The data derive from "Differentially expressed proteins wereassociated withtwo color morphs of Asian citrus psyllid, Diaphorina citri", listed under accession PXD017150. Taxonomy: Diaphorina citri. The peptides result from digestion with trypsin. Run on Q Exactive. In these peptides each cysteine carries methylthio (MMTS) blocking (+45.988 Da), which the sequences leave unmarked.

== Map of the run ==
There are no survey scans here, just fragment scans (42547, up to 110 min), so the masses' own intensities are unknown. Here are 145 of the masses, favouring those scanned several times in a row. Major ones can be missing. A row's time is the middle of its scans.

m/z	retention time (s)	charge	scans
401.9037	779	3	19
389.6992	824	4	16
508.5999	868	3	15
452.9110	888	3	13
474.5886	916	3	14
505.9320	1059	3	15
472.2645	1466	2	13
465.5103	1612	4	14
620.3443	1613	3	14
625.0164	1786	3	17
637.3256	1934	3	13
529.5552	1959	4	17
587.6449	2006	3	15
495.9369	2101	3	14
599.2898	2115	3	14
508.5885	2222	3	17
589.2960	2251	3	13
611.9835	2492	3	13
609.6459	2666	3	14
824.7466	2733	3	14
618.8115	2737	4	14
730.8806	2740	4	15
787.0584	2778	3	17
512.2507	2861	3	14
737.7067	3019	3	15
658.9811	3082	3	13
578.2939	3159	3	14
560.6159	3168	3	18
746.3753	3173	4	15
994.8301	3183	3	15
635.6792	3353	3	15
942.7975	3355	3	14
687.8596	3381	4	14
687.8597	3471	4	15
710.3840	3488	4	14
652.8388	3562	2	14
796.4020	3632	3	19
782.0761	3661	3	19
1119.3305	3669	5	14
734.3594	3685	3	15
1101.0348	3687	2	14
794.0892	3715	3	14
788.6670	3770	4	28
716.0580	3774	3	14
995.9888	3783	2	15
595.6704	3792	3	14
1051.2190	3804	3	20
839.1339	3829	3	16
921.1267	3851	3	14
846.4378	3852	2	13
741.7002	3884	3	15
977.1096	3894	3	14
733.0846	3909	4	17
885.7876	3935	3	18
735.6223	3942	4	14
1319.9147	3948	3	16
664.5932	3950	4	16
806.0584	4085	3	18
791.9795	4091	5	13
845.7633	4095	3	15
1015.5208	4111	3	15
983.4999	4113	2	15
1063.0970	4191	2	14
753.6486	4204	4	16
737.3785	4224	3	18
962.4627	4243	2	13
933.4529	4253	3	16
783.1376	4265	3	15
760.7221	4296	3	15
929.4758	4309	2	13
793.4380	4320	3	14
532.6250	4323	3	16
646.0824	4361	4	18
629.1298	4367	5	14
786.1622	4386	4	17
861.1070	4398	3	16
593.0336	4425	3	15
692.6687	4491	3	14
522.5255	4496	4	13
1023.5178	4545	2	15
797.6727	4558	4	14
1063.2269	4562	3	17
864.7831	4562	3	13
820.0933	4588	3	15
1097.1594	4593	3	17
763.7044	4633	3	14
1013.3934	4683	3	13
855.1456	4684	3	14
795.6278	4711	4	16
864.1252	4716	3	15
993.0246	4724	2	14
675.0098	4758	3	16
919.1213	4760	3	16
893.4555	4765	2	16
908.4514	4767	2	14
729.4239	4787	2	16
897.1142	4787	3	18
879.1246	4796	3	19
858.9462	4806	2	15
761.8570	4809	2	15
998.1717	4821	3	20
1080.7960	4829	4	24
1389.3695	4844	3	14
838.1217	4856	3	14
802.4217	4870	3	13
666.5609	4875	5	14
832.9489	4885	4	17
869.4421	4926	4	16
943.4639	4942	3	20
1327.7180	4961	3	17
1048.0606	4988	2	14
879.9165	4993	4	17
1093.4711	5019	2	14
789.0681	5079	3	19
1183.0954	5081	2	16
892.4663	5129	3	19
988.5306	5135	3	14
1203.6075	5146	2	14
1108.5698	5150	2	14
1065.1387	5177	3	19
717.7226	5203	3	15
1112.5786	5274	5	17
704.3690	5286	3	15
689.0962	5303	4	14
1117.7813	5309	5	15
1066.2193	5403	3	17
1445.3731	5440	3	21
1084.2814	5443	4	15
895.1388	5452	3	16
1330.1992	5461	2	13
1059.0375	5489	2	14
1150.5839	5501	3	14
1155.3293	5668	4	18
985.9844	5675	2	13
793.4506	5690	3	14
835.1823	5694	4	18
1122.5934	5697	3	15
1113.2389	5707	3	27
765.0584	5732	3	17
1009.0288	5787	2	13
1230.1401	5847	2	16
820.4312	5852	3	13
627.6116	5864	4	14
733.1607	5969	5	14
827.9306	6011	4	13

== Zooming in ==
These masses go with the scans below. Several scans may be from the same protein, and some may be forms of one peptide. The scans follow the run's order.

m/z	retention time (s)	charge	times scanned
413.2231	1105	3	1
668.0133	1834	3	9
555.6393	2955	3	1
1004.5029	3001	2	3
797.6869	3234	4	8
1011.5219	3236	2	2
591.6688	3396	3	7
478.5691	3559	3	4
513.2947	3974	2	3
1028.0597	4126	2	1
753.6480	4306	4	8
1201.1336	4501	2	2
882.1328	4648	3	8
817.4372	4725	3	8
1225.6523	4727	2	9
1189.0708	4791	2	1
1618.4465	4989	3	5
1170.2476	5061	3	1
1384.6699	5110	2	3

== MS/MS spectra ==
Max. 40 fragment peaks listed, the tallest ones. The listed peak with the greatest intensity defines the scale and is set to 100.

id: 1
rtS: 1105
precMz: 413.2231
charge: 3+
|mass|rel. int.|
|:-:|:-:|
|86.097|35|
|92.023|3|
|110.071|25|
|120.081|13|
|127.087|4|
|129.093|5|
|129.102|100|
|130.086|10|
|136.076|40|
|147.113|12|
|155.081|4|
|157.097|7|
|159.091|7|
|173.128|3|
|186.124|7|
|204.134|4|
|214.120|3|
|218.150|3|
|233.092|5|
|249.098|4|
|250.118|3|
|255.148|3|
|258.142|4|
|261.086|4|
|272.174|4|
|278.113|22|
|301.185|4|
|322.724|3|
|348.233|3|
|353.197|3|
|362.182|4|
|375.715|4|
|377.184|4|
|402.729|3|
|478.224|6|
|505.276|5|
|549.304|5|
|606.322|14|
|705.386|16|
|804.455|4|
Match: GVYNVVTSDRK, probability 0.99
Source protein: Succinate-semialdehyde dehydrogenase, mitochondrial-like (LOC103512390, A0A1S3D6D6)
Explained peaks: 147.113 is y1+, 505.276 is y4+, 606.322 is y5+, 705.386 is y6+, 353.197 is y6++, 804.455 is y7+, 402.729 is y7++, 157.097 is b2+, 130.086 is y1-NH3+, 129.102 is a2+, 186.124 is internal NV-CO, 214.120 is internal NV, 250.118 is internal YN-CO, 278.113 is internal YN, 377.184 is internal VYN, 136.076 is imm Y

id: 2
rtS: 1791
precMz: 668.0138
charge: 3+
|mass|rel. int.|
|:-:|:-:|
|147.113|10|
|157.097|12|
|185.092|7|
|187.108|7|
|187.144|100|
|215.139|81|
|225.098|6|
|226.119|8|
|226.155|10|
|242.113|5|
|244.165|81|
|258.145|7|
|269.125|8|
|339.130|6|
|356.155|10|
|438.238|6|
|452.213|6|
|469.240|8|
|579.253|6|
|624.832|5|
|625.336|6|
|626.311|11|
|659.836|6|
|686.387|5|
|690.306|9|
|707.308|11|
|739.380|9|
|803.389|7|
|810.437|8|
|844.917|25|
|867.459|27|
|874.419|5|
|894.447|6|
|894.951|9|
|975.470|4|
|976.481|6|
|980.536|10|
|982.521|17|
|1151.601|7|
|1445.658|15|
Match: TLVPQSHEQPDLVQADPK, probability 0.90
Source protein: Arylsulfatase B-like (LOC103517846, A0A1S3DG86)
Explained peaks: 147.113 is y1+, 244.165 is y2+, 982.521 is y9+, 844.917 is y15++, 894.447 is y16++, 215.139 is b2+, 226.155 is y2-H2O+, 867.459 is y8-H2O+, 187.144 is a2+, 225.098 is internal SH, 226.119 is internal PQ, 579.253 is internal PQSHE, 707.308 is internal PQSHEQ, 894.951 is y16++ M+1

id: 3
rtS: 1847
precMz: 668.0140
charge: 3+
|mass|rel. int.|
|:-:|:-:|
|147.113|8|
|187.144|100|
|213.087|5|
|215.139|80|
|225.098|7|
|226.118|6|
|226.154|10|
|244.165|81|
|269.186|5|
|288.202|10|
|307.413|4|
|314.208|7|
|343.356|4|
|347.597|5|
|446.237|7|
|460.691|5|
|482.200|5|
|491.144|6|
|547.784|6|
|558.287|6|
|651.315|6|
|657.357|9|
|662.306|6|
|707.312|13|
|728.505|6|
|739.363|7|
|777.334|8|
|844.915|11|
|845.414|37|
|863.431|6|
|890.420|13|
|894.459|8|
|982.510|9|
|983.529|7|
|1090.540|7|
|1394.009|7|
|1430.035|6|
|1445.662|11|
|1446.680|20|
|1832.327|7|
The same precursor as scan 2. Shared peaks include that scan's b2+, y1+, y2+, y9+ and y15++.
Match: TLVPQSHEQPDLVQADPK, probability 0.90
Source protein: Arylsulfatase B-like (LOC103517846, A0A1S3DG86)
Explained peaks: 147.113 is y1+, 244.165 is y2+, 558.287 is y5+, 657.357 is y6+, 982.510 is y9+, 844.915 is y15++, 215.139 is b2+, 314.208 is b3+, 226.154 is y2-H2O+, 1446.680 is y13-NH3+, 187.144 is a2+, 213.087 is internal PD, 225.098 is internal SH, 226.118 is internal PQ, 482.200 is internal QSHE, 707.312 is internal PQSHEQ

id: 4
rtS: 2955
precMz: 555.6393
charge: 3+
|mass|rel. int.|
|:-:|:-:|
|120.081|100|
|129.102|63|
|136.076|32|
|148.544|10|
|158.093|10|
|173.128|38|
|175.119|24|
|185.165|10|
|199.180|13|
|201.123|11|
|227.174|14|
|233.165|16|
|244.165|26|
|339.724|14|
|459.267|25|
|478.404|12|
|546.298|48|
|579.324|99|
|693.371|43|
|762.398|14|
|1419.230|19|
Match: ILDKEYPLFSAVNR, probability 0.90
Source protein: Aminopeptidase W07G4.4 (LOC103512116, A0A3Q0IZ14)
Explained peaks: 175.119 is y1+, 459.267 is y4+, 546.298 is y5+, 693.371 is y6+, 227.174 is b2+, 762.398 is b6+, 158.093 is y1-NH3+, 199.180 is a2+, 120.081 is imm F, 136.076 is imm Y

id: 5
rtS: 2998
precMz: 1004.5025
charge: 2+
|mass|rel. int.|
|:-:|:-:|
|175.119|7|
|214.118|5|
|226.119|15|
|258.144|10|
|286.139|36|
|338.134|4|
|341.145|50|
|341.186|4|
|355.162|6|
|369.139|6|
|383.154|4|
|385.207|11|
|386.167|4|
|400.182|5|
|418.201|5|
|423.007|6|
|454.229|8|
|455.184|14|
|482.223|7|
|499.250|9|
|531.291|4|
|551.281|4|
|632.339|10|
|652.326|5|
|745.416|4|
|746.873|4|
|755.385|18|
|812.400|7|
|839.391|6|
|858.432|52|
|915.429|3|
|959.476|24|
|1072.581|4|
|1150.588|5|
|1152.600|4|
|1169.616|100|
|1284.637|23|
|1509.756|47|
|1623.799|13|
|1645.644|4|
Match: DGIVNPQDPITPETLNER, probability 0.99
Source protein: Uncharacterized protein LOC103506518 (LOC103506518, A0A3Q0IRW1)
Explained peaks: 175.119 is y1+, 418.201 is y3+, 531.291 is y4+, 632.339 is y5+, 858.432 is y7+, 959.476 is y8+, 1169.616 is y10+, 1284.637 is y11+, 1509.756 is y13+, 755.385 is y13++, 1623.799 is y14+, 812.400 is y14++, 286.139 is b3+, 385.207 is b4+, 499.250 is b5+, 839.391 is b8+, 1150.588 is b11+, 1152.600 is y10-NH3+, 746.873 is y13-NH3++, 482.223 is b5-NH3+, 258.144 is a3+, 214.118 is internal VN, 226.119 is internal PQ, 341.145 is internal PQD, 454.229 is internal QDPI, 551.281 is internal PQDPI, 652.326 is internal PQDPIT

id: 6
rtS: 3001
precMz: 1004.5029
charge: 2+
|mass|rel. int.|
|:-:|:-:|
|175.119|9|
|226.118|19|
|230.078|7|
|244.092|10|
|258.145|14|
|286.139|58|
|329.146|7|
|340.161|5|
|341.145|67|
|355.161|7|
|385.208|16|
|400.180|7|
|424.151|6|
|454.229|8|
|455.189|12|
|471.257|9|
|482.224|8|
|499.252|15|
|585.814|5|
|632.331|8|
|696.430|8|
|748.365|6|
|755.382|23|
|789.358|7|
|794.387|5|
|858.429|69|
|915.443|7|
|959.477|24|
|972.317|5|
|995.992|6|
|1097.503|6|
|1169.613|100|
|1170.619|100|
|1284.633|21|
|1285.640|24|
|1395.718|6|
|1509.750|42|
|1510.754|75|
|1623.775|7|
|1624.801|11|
Same precursor as scan 5 and at about the same time. Recurring here: that scan's y5+, y7+, y8+, y10+, y11+, y13+, y13++ and y14+.
Match: DGIVNPQDPITPETLNER, probability 0.99
Source protein: Uncharacterized protein LOC103506518 (LOC103506518, A0A3Q0IRW1)
Explained peaks: 175.119 is y1+, 632.331 is y5+, 858.429 is y7+, 959.477 is y8+, 1169.613 is y10+, 1284.633 is y11+, 1509.750 is y13+, 755.382 is y13++, 1623.775 is y14+, 286.139 is b3+, 385.208 is b4+, 499.252 is b5+, 482.224 is b5-NH3+, 258.145 is a3+, 471.257 is a5+, 995.992 is p-NH3++, 226.118 is internal PQ, 244.092 is internal QD, 340.161 is internal NPQ, 341.145 is internal PQD, 454.229 is internal QDPI, 455.189 is internal NPQD, 1170.619 is y10+ M+1, 1285.640 is y11+ M+1, 1510.754 is y13+ M+1

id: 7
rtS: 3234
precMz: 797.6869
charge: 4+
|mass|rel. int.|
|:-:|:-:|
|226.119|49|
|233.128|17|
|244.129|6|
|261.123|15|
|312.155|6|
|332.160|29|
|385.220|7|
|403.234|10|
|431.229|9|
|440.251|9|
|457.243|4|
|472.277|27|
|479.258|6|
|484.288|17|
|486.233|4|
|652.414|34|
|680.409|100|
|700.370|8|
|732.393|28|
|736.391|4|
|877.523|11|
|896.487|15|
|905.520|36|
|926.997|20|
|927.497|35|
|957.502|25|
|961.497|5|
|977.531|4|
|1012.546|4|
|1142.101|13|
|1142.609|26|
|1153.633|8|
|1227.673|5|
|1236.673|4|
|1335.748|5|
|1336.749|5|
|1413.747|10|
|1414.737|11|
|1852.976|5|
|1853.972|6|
Match: none found

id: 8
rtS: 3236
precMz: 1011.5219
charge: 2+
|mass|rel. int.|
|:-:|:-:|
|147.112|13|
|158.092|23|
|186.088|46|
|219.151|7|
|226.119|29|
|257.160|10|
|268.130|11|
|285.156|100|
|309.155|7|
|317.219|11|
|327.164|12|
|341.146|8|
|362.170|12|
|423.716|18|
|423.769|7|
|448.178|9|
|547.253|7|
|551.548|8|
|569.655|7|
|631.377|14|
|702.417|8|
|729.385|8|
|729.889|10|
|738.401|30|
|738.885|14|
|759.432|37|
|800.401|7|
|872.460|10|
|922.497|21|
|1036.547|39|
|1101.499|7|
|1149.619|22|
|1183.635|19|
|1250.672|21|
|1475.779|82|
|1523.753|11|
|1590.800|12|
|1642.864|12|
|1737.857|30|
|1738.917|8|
Match: NAVFDPQTLNYGASNIAVK, probability 0.99
Source protein: Uncharacterized protein LOC103506518 (LOC103506518, A0A3Q0IRW1)
Explained peaks: 147.112 is y1+, 317.219 is y3+, 631.377 is y6+, 702.417 is y7+, 759.432 is y8+, 922.497 is y9+, 1036.547 is y10+, 1149.619 is y11+, 1250.672 is y12+, 1475.779 is y14+, 738.401 is y14++, 1590.800 is y15+, 1737.857 is y16+, 186.088 is b2+, 285.156 is b3+, 547.253 is b5+, 729.385 is y14-H2O++, 729.889 is y14-NH3++, 268.130 is b3-NH3+, 158.092 is a2+, 257.160 is a3+, 226.119 is internal PQ, 309.155 is internal PQT-H2O, 327.164 is internal PQT, 341.146 is internal DPQ, 362.170 is internal VFD

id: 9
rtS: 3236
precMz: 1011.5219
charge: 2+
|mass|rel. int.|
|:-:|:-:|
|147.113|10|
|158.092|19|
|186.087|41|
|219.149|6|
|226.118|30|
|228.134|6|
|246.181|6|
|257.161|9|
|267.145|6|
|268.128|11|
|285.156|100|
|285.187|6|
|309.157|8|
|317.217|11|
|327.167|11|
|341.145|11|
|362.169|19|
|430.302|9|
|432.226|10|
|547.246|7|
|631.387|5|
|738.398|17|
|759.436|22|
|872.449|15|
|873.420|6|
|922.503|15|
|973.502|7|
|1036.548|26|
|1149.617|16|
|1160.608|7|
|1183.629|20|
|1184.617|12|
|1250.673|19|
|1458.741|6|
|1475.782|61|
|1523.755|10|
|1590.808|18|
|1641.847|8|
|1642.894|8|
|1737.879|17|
The same precursor as scan 8 and at about the same time. Recurring here: scan 8's y9+, y10+, y11+, y12+, y14+, y14++, y15+ and y16+.
Match: NAVFDPQTLNYGASNIAVK, probability 0.99
Source protein: Uncharacterized protein LOC103506518 (LOC103506518, A0A3Q0IRW1)
Explained peaks: 147.113 is y1+, 246.181 is y2+, 317.217 is y3+, 430.302 is y4+, 759.436 is y8+, 922.503 is y9+, 1036.548 is y10+, 1149.617 is y11+, 1250.673 is y12+, 1475.782 is y14+, 738.398 is y14++, 1590.808 is y15+, 1737.879 is y16+, 186.087 is b2+, 285.156 is b3+, 432.226 is b4+, 547.246 is b5+, 873.420 is b8+, 1458.741 is y14-NH3+, 267.145 is b3-H2O+, 268.128 is b3-NH3+, 158.092 is a2+, 257.161 is a3+, 226.118 is internal PQ, 228.134 is internal LN, 309.157 is internal PQT-H2O, 327.167 is internal PQT, 341.145 is internal DPQ, 362.169 is internal VFD

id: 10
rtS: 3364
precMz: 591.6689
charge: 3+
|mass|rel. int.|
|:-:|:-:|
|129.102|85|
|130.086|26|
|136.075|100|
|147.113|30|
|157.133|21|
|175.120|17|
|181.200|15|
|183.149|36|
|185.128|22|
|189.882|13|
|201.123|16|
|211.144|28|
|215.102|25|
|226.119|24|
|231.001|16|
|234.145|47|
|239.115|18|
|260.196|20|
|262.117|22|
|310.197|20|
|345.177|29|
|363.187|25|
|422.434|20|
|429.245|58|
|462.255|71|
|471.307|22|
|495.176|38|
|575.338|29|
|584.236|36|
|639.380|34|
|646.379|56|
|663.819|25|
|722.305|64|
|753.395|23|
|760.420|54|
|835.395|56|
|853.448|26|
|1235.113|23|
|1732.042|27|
Match: SNKVPLLNFNAIVESK, probability 0.99
Source protein: Arylsulfatase B-like (LOC103517846, A0A1S3DG86)
Explained peaks: 147.113 is y1+, 234.145 is y2+, 363.187 is y3+, 462.255 is y4+, 575.338 is y5+, 646.379 is y6+, 760.420 is y7+, 429.245 is b4+, 639.380 is b6+, 129.102 is y1-H2O+, 130.086 is y1-NH3+, 345.177 is y3-H2O+

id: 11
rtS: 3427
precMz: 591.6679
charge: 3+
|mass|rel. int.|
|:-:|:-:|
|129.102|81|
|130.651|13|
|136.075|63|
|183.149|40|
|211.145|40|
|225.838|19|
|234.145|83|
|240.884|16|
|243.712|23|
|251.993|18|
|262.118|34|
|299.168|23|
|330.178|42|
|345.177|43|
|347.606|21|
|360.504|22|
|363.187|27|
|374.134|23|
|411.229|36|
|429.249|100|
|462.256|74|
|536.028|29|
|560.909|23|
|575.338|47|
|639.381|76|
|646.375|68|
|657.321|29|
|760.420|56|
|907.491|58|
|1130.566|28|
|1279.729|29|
The same precursor as scan 10. Shared peaks include that scan's b4+, b6+, y2+, y3+, y4+, y5+, y6+ and y7+.
Match: SNKVPLLNFNAIVESK, probability 0.99
Source protein: Arylsulfatase B-like (LOC103517846, A0A1S3DG86)
Explained peaks: 234.145 is y2+, 363.187 is y3+, 462.256 is y4+, 575.338 is y5+, 646.375 is y6+, 760.420 is y7+, 907.491 is y8+, 330.178 is b3+, 429.249 is b4+, 639.381 is b6+, 129.102 is y1-H2O+, 345.177 is y3-H2O+, 183.149 is internal PL-CO, 211.145 is internal PL, 262.118 is internal NF

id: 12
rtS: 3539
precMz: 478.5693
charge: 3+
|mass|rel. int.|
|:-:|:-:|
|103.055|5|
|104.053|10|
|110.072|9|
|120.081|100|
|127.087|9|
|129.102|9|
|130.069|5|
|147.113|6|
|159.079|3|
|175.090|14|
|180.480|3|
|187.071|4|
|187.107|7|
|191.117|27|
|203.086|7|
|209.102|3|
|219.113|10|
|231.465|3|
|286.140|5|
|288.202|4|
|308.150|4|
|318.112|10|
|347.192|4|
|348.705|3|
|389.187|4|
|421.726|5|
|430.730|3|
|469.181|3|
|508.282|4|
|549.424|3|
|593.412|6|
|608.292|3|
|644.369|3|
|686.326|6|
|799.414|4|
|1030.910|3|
Match: FAMADVLAHMAEK, probability 0.99
Source protein: Aminopeptidase W07G4.4 (LOC103512116, A0A3Q0IZ14)
Explained peaks: 147.113 is y1+, 347.192 is y3+, 308.150 is y5++, 686.326 is y6+, 799.414 is y7+, 608.292 is y11++, 219.113 is b2+, 129.102 is y1-H2O+, 130.069 is y2-NH3++, 191.117 is a2+, 175.090 is internal AM-CO, 187.071 is internal AD, 203.086 is internal AM, 209.102 is internal AH, 286.140 is internal ADV, 318.112 is internal MAD, 104.053 is imm M, 110.072 is imm H, 120.081 is imm F

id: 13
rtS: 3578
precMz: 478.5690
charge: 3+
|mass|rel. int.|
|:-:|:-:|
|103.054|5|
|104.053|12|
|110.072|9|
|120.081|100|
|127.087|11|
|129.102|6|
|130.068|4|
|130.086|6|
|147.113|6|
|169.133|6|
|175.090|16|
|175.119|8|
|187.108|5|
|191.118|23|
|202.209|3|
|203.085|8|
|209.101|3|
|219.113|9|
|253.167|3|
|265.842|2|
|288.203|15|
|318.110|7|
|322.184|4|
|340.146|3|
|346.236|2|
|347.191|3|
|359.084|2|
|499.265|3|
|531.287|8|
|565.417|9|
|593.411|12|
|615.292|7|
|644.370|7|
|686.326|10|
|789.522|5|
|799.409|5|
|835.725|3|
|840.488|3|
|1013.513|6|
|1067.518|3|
Same precursor as scan 12. The peaks in common include scan 12's b2+, y1+, y3+, y6+ and y7+.
Match: FAMADVLAHMAEK, probability 0.99
Source protein: Aminopeptidase W07G4.4 (LOC103512116, A0A3Q0IZ14)
Explained peaks: 147.113 is y1+, 347.191 is y3+, 615.292 is y5+, 686.326 is y6+, 799.409 is y7+, 1013.513 is y9+, 219.113 is b2+, 129.102 is y1-H2O+, 130.086 is y1-NH3+, 130.068 is y2-NH3++, 1067.518 is y10-NH3+, 191.118 is a2+, 175.090 is internal AM-CO, 203.085 is internal AM, 209.101 is internal AH, 318.110 is internal MAD, 340.146 is internal AHM, 104.053 is imm M, 110.072 is imm H, 120.081 is imm F

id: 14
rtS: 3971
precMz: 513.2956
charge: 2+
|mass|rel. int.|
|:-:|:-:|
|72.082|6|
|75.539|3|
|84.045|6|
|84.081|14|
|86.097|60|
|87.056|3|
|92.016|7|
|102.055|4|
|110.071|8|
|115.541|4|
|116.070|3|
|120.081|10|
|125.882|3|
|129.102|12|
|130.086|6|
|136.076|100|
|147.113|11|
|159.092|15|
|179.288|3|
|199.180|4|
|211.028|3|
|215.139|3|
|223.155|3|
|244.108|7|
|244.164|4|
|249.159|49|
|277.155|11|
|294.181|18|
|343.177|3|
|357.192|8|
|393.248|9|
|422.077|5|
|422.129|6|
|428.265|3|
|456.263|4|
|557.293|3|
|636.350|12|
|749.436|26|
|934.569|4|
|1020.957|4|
Match: YLIGWVFK, probability 0.99
Source protein: Uncharacterized protein LOC103506518 (LOC103506518, A0A3Q0IRW1)
Explained peaks: 147.113 is y1+, 294.181 is y2+, 393.248 is y3+, 636.350 is y5+, 749.436 is y6+, 277.155 is b2+, 129.102 is y1-H2O+, 130.086 is y1-NH3+, 249.159 is a2+, 244.108 is internal GW, 343.177 is internal GWV, 357.192 is internal IGW, 456.263 is internal IGWV, 72.082 is imm V, 84.081 is imm K-NH3, 86.097 is imm L/I, 120.081 is imm F, 136.076 is imm Y, 159.092 is imm W

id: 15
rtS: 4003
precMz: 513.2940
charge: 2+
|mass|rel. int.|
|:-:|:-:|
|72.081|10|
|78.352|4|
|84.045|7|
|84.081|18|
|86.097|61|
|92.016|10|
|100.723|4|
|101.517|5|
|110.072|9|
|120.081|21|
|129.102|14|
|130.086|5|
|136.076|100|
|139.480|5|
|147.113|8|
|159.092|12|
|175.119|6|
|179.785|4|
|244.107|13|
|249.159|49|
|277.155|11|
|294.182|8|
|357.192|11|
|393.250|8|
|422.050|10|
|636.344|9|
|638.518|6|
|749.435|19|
The same precursor as scan 14. Shared peaks include that scan's b2+, y1+, y2+, y3+ and y6+.
Match: YLIGWVFK, probability 0.99
Source protein: Uncharacterized protein LOC103506518 (LOC103506518, A0A3Q0IRW1)
Explained peaks: 147.113 is y1+, 294.182 is y2+, 393.250 is y3+, 749.435 is y6+, 277.155 is b2+, 129.102 is y1-H2O+, 130.086 is y1-NH3+, 249.159 is a2+, 244.107 is internal GW, 357.192 is internal IGW, 72.081 is imm V, 84.081 is imm K-NH3, 86.097 is imm L/I, 120.081 is imm F, 136.076 is imm Y, 159.092 is imm W

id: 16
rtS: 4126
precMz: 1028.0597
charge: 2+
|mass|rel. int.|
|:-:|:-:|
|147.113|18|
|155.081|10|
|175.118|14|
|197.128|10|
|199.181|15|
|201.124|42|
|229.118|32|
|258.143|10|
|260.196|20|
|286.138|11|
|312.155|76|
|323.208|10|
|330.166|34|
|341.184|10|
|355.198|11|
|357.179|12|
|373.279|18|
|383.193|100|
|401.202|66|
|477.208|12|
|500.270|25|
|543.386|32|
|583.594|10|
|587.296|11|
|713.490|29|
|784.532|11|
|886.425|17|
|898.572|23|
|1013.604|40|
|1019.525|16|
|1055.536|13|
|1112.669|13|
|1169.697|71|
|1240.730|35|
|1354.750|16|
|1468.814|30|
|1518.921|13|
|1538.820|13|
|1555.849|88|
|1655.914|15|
Match: DLTAVSNNAGVDNAGLGLLLK, probability 0.99
Source protein: Succinyl-CoA:3-ketoacid-coenzyme A transferase (LOC113467293, A0A3Q0ISE0)
Explained peaks: 147.113 is y1+, 260.196 is y2+, 373.279 is y3+, 543.386 is y5+, 713.490 is y7+, 784.532 is y8+, 898.572 is y9+, 1013.604 is y10+, 1112.669 is y11+, 1169.697 is y12+, 1240.730 is y13+, 1468.814 is y15+, 1555.849 is y16+, 229.118 is b2+, 330.166 is b3+, 401.202 is b4+, 500.270 is b5+, 886.425 is b9+, 1538.820 is y16-NH3+, 312.155 is b3-H2O+, 383.193 is b4-H2O+, 201.124 is a2+, 258.143 is internal AVS

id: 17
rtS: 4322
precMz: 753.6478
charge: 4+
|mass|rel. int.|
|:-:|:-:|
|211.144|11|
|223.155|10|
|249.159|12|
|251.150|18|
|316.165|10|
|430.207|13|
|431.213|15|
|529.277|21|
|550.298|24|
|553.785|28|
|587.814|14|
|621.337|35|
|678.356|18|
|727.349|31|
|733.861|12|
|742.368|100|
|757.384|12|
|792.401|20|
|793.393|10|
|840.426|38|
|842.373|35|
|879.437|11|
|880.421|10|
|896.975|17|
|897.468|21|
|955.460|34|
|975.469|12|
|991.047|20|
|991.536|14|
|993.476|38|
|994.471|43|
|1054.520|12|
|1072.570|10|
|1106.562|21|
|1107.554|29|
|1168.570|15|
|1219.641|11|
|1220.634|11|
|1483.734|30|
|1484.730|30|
Match: no peptide assigned

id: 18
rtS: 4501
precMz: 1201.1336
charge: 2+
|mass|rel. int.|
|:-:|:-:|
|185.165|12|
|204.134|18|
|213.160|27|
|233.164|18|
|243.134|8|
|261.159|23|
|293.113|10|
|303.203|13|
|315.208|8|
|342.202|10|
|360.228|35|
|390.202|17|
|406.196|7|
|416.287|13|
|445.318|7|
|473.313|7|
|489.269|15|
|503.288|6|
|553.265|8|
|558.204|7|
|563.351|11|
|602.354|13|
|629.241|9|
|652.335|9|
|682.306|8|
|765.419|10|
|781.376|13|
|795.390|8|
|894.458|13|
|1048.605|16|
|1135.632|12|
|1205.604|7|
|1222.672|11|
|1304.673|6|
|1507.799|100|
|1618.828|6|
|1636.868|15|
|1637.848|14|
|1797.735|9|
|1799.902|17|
Match: VIFLEYEPTSSSPTSSLFLVGK, probability 0.99
Source protein: Aminopeptidase W07G4.4 (LOC103512116, A0A3Q0IZ14)
Explained peaks: 204.134 is y2+, 303.203 is y3+, 416.287 is y4+, 563.351 is y5+, 1048.605 is y10+, 1135.632 is y11+, 1222.672 is y12+, 1507.799 is y15+, 1799.902 is y17+, 213.160 is b2+, 360.228 is b3+, 473.313 is b4+, 602.354 is b5+, 765.419 is b6+, 894.458 is b7+, 1618.828 is y16-H2O+, 185.165 is a2+, 445.318 is a4+, 233.164 is internal IF-CO, 243.134 is internal LE, 261.159 is internal IF, 293.113 is internal EY, 390.202 is internal FLE, 406.196 is internal LEY, 503.288 is internal IFLE, 553.265 is internal FLEY

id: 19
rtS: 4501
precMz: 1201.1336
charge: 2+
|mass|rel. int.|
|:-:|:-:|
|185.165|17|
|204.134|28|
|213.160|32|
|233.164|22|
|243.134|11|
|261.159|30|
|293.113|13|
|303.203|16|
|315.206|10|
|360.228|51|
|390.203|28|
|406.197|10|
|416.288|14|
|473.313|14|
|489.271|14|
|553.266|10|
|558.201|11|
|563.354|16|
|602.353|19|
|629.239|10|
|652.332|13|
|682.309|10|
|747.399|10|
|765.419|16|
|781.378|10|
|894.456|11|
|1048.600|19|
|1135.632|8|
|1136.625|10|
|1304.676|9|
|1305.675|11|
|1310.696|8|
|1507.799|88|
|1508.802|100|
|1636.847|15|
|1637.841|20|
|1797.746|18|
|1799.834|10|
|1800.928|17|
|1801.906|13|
Same precursor as scan 18 and at about the same time. Recurring here: that scan's b7+, y2+, y3+, y4+, y5+, y10+, y11+ and y15+.
Match: VIFLEYEPTSSSPTSSLFLVGK, probability 0.99
Source protein: Aminopeptidase W07G4.4 (LOC103512116, A0A3Q0IZ14)
Explained peaks: 204.134 is y2+, 303.203 is y3+, 416.288 is y4+, 563.354 is y5+, 1048.600 is y10+, 1135.632 is y11+, 1507.799 is y15+, 1636.847 is y16+, 213.160 is b2+, 360.228 is b3+, 473.313 is b4+, 602.353 is b5+, 765.419 is b6+, 894.456 is b7+, 747.399 is b6-H2O+, 185.165 is a2+, 233.164 is internal IF-CO, 243.134 is internal LE, 261.159 is internal IF, 293.113 is internal EY, 390.203 is internal FLE, 406.197 is internal LEY, 553.266 is internal FLEY, 1136.625 is y11+ M+1, 1508.802 is y15+ M+1, 1637.841 is y16+ M+1

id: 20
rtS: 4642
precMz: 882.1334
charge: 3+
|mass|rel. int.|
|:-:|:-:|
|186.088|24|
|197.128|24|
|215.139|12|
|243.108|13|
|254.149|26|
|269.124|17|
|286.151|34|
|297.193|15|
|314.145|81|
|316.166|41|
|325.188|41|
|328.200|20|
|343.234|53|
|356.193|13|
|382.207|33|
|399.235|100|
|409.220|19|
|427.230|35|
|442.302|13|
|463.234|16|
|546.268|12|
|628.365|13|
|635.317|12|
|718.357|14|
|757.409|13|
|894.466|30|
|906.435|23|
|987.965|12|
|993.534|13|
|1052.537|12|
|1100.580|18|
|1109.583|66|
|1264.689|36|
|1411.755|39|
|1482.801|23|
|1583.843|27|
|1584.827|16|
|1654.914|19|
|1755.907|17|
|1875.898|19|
Match: AGGAGIPAFFTATAFGTLVHEGEVPVK, probability 0.99
Source protein: Succinyl-CoA:3-ketoacid-coenzyme A transferase (LOC113467293, A0A3Q0ISE0)
Explained peaks: 343.234 is y3+, 442.302 is y4+, 628.365 is y6+, 757.409 is y7+, 894.466 is y8+, 993.534 is y9+, 1264.689 is y12+, 1411.755 is y13+, 1482.801 is y14+, 1583.843 is y15+, 1109.583 is y21++, 186.088 is b3+, 314.145 is b5+, 427.230 is b6+, 1052.537 is y20-NH3++, 1100.580 is y21-H2O++, 409.220 is b6-H2O+, 286.151 is a5+, 399.235 is a6+, 197.128 is internal VP, 215.139 is internal TL, 243.108 is internal GGAG, 316.166 is internal PAF, 463.234 is internal PAFF, 635.317 is internal PAFFTA

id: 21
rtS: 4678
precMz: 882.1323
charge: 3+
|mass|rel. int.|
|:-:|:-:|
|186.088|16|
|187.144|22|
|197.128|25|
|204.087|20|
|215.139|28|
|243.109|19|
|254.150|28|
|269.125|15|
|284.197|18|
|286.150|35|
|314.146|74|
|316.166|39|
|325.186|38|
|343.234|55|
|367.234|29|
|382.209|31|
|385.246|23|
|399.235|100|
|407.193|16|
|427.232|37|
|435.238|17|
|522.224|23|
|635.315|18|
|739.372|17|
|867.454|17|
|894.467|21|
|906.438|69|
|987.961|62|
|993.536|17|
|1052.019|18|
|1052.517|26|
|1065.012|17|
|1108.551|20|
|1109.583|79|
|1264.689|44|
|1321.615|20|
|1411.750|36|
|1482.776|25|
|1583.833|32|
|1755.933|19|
The same precursor as scan 20. Recurring here: scan 20's y3+, y8+, y9+, y12+, y13+, y14+, y15+ and y21++.
Match: AGGAGIPAFFTATAFGTLVHEGEVPVK, probability 0.90
Source protein: Succinyl-CoA:3-ketoacid-coenzyme A transferase (LOC113467293, A0A3Q0ISE0)
Explained peaks: 343.234 is y3+, 894.467 is y8+, 993.536 is y9+, 1264.689 is y12+, 1411.750 is y13+, 1482.776 is y14+, 1583.833 is y15+, 1755.933 is y17+, 1109.583 is y21++, 186.088 is b3+, 314.146 is b5+, 427.232 is b6+, 286.150 is a5+, 399.235 is a6+, 243.109 is internal GGAG, 316.166 is internal PAF, 635.315 is internal PAFFTA

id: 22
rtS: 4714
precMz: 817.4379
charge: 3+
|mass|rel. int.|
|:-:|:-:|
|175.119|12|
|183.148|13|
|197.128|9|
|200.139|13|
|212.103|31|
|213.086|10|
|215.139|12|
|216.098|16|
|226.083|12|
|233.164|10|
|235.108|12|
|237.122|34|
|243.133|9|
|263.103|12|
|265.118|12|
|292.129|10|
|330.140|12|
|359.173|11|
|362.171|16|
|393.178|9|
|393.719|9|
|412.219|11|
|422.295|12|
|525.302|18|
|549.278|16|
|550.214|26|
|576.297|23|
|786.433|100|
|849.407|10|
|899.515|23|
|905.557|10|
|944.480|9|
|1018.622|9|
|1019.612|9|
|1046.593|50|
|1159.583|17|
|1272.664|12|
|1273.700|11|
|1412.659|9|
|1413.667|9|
Match: TYQSLQQLSQNIFLPISNIDK, probability 0.90
Source protein: Arylsulfatase B-like (LOC103517846, A0A1S3DG86)
Explained peaks: 576.297 is y5+, 786.433 is y7+, 393.719 is y7++, 899.515 is y8+, 1046.593 is y9+, 1273.700 is y11+, 265.118 is b2+, 393.178 is b3+, 849.407 is b7+, 944.480 is b8-H2O+, 1159.583 is b10-H2O+, 237.122 is a2+, 216.098 is internal QS, 292.129 is internal YQ, 330.140 is internal SQN, 412.219 is internal PISN, 525.302 is internal PISNI

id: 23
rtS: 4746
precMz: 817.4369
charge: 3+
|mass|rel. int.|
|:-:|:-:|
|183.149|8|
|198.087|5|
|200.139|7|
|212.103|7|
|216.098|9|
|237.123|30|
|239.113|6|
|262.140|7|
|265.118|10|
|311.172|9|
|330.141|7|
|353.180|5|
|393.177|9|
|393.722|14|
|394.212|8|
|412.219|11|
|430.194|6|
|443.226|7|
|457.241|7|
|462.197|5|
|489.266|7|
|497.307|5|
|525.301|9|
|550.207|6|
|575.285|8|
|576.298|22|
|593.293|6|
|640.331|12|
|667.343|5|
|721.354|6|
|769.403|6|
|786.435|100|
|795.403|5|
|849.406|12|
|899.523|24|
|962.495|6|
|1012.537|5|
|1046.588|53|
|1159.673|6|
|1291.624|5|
Same precursor as scan 22. Shared peaks include that scan's b2+, b3+, b7+, y5+, y7+, y7++, y8+ and y9+.
Match: TYQSLQQLSQNIFLPISNIDK, probability 0.99
Source protein: Arylsulfatase B-like (LOC103517846, A0A1S3DG86)
Explained peaks: 262.140 is y2+, 489.266 is y4+, 576.298 is y5+, 786.435 is y7+, 393.722 is y7++, 899.523 is y8+, 1046.588 is y9+, 1159.673 is y10+, 265.118 is b2+, 393.177 is b3+, 593.293 is b5+, 721.354 is b6+, 849.406 is b7+, 962.495 is b8+, 1291.624 is b11+, 769.403 is y7-NH3+, 462.197 is b4-H2O+, 575.285 is b5-H2O+, 237.123 is a2+, 198.087 is internal QS-H2O, 216.098 is internal QS, 330.141 is internal SQN, 412.219 is internal PISN, 430.194 is internal SNID, 443.226 is internal LSQN, 457.241 is internal QSLQ, 525.301 is internal PISNI, 640.331 is internal PISNID

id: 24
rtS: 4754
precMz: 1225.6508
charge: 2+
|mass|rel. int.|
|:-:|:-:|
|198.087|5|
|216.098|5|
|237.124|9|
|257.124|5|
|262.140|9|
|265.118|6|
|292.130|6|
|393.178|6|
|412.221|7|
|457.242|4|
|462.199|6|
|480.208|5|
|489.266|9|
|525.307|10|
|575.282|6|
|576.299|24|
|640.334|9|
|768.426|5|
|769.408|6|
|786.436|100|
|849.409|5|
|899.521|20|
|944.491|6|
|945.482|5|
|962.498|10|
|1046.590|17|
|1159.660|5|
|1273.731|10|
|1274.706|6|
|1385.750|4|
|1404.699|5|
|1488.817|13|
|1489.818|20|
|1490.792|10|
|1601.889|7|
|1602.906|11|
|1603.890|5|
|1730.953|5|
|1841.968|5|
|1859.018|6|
The same neutral mass as scan 23, at another charge and at about the same time. The peaks in common include scan 23's b7+, b8+, y2+, y4+, y5+, y7+, y8+ and y9+.
Match: TYQSLQQLSQNIFLPISNIDK, probability 0.99
Source protein: Arylsulfatase B-like (LOC103517846, A0A1S3DG86)
Explained peaks: 262.140 is y2+, 489.266 is y4+, 576.299 is y5+, 786.436 is y7+, 899.521 is y8+, 1046.590 is y9+, 1488.817 is y13+, 1601.889 is y14+, 265.118 is b2+, 393.178 is b3+, 480.208 is b4+, 849.409 is b7+, 962.498 is b8+, 1404.699 is b12+, 768.426 is y7-H2O+, 769.408 is y7-NH3+, 462.199 is b4-H2O+, 575.282 is b5-H2O+, 944.491 is b8-H2O+, 237.124 is a2+, 198.087 is internal QS-H2O, 216.098 is internal QS, 257.124 is internal QQ, 292.130 is internal YQ, 412.221 is internal PISN, 457.242 is internal QSLQ, 525.307 is internal PISNI, 640.334 is internal PISNID, 1489.818 is y13+ M+1

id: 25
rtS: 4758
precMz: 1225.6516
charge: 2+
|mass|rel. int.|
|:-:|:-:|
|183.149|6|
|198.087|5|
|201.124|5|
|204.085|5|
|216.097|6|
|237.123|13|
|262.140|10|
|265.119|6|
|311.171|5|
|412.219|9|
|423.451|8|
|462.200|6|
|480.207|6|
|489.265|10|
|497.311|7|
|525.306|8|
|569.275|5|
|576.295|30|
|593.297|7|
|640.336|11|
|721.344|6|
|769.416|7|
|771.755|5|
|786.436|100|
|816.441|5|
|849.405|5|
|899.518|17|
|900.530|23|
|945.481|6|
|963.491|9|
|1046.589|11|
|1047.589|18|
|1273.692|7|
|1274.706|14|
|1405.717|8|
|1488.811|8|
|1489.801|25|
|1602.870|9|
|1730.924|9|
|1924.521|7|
The same neutral mass as scan 23, at another charge and at about the same time. Shared peaks include that scan's b6+, b7+, y2+, y4+, y5+, y7+, y8+ and y9+.
Match: TYQSLQQLSQNIFLPISNIDK, probability 0.99
Source protein: Arylsulfatase B-like (LOC103517846, A0A1S3DG86)
Explained peaks: 262.140 is y2+, 489.265 is y4+, 576.295 is y5+, 786.436 is y7+, 899.518 is y8+, 1046.589 is y9+, 1488.811 is y13+, 265.119 is b2+, 480.207 is b4+, 593.297 is b5+, 721.344 is b6+, 849.405 is b7+, 769.416 is y7-NH3+, 462.200 is b4-H2O+, 945.481 is b8-NH3+, 237.123 is a2+, 198.087 is internal QS-H2O, 201.124 is internal SL, 216.097 is internal QS, 412.219 is internal PISN, 525.306 is internal PISNI

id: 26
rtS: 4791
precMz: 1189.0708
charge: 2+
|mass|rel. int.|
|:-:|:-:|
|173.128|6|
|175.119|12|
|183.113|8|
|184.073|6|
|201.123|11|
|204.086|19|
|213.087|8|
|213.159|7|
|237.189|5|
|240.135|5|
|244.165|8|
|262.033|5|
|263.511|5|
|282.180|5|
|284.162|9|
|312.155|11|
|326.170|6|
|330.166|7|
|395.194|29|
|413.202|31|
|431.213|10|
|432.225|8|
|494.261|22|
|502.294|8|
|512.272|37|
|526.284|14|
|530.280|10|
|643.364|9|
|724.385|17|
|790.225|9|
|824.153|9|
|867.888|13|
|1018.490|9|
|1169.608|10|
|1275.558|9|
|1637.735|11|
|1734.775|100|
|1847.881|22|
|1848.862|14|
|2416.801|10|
Match: ETVTVIPGASFFSSDDSFAMIR, probability 0.90
Source protein: Succinyl-CoA:3-ketoacid-coenzyme A transferase (LOC113467293, A0A3Q0ISE0)
Explained peaks: 175.119 is y1+, 724.385 is y6+, 1275.558 is y11+, 1637.735 is y15+, 1734.775 is y16+, 867.888 is y16++, 1847.881 is y17+, 330.166 is b3+, 431.213 is b4+, 530.280 is b5+, 643.364 is b6+, 213.087 is b2-H2O+, 312.155 is b3-H2O+, 413.202 is b4-H2O+, 512.272 is b5-H2O+, 173.128 is internal TV-CO, 183.113 is internal TV-H2O, 201.123 is internal TV, 213.159 is internal VI

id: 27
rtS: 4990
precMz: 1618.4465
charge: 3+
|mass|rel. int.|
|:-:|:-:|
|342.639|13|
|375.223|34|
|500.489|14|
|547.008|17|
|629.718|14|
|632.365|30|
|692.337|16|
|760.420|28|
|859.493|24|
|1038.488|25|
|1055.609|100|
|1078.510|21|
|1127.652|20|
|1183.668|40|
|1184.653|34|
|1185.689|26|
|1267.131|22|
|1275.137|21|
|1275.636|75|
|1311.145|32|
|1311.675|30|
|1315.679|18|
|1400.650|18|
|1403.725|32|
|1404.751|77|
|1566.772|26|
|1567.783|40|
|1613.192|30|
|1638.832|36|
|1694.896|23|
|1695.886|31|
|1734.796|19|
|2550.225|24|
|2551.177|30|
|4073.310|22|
Match: unknown

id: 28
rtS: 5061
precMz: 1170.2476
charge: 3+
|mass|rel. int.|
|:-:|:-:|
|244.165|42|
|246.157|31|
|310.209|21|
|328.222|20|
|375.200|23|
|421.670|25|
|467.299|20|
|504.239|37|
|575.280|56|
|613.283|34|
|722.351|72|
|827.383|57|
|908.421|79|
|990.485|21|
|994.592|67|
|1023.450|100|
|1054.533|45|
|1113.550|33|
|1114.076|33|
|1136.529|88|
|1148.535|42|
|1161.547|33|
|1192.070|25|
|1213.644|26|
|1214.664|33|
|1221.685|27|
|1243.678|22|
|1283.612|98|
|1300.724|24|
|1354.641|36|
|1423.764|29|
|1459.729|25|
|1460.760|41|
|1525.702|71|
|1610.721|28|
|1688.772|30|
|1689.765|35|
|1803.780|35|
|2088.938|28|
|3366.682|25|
Match: IITAEAGKPIPESLGEVDYGNAFIDWFAEEAR, probability 0.99
Source protein: Succinate-semialdehyde dehydrogenase, mitochondrial-like (LOC103512390, A0A1S3D6D6)
Explained peaks: 246.157 is y2+, 375.200 is y3+, 504.239 is y4+, 575.280 is y5+, 722.351 is y6+, 908.421 is y7+, 1023.450 is y8+, 1136.529 is y9+, 1283.612 is y10+, 1354.641 is y11+, 1525.702 is y13+, 1688.772 is y14+, 1803.780 is y15+, 2088.938 is y18+, 328.222 is b3+, 994.592 is b10+, 1113.550 is b22++, 310.209 is b3-H2O+, 613.283 is internal PESLGE, 1689.765 is y14+ M+1

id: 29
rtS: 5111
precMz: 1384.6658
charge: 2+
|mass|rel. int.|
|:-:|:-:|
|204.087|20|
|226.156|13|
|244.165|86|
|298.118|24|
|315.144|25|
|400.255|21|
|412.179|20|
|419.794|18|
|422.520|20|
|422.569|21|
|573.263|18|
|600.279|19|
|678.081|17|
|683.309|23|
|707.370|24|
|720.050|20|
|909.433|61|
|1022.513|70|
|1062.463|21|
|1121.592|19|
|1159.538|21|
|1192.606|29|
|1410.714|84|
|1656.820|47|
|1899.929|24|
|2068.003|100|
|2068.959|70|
Match: no confident match

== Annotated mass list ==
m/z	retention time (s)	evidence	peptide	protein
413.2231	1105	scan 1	GVYNVVTSDRK	Succinate-semialdehyde dehydrogenase, mitochondrial-like (A0A1S3D6D6)
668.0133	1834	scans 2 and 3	TLVPQSHEQPDLVQADPK	Arylsulfatase B-like (A0A1S3DG86)
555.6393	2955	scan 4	ILDKEYPLFSAVNR	Aminopeptidase W07G4.4 (A0A3Q0IZ14)
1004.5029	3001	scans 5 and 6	DGIVNPQDPITPETLNER	Uncharacterized protein LOC103506518 (A0A3Q0IRW1)
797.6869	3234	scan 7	unlabelled	-
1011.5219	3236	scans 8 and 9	NAVFDPQTLNYGASNIAVK	Uncharacterized protein LOC103506518 (A0A3Q0IRW1)
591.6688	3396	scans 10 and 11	SNKVPLLNFNAIVESK	Arylsulfatase B-like (A0A1S3DG86)
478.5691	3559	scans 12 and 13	FAMADVLAHMAEK	Aminopeptidase W07G4.4 (A0A3Q0IZ14)
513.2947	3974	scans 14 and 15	YLIGWVFK	Uncharacterized protein LOC103506518 (A0A3Q0IRW1)
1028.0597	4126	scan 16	DLTAVSNNAGVDNAGLGLLLK	Succinyl-CoA:3-ketoacid-coenzyme A transferase (A0A3Q0ISE0)
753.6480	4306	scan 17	unlabelled	-
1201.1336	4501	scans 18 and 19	VIFLEYEPTSSSPTSSLFLVGK	Aminopeptidase W07G4.4 (A0A3Q0IZ14)
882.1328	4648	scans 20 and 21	AGGAGIPAFFTATAFGTLVHEGEVPVK	Succinyl-CoA:3-ketoacid-coenzyme A transferase (A0A3Q0ISE0)
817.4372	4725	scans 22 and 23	TYQSLQQLSQNIFLPISNIDK	Arylsulfatase B-like (A0A1S3DG86)
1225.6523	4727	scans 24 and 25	TYQSLQQLSQNIFLPISNIDK	Arylsulfatase B-like (A0A1S3DG86)
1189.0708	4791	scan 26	ETVTVIPGASFFSSDDSFAMIR	Succinyl-CoA:3-ketoacid-coenzyme A transferase (A0A3Q0ISE0)
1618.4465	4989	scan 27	unlabelled	-
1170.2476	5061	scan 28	IITAEAGKPIPESLGEVDYGNAFIDWFAEEAR	Succinate-semialdehyde dehydrogenase, mitochondrial-like (A0A1S3D6D6)
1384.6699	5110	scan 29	unlabelled	-

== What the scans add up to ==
- Scans 1 and 28: 2 peptides of Succinate-semialdehyde dehydrogenase, mitochondrial-like (LOC103512390, A0A1S3D6D6). These scans cover residues 111-142 and 222-232 of its 318 residues.
- Scans 2, 3, 10, 11, 22, 23, 24 and 25: 3 peptides of Arylsulfatase B-like (LOC103517846, A0A1S3DG86). These scans cover residues 426-462 and 527-544 of its 555 residues.
- Scans 4, 12, 13, 18 and 19: 3 peptides of Aminopeptidase W07G4.4 (LOC103512116, A0A3Q0IZ14). These scans cover residues 30-43, 55-76 and 163-175 of its 324 residues.
- Scans 5, 6, 8, 9, 14 and 15: 3 peptides of Uncharacterized protein LOC103506518 (LOC103506518, A0A3Q0IRW1). These scans cover residues 238-256 and 285-310 of its 385 residues.
- Scans 16, 20, 21 and 26: 3 peptides of Succinyl-CoA:3-ketoacid-coenzyme A transferase (LOC113467293, A0A3Q0ISE0). These scans cover residues 27-53, 147-168 and 304-324 of its 455 residues.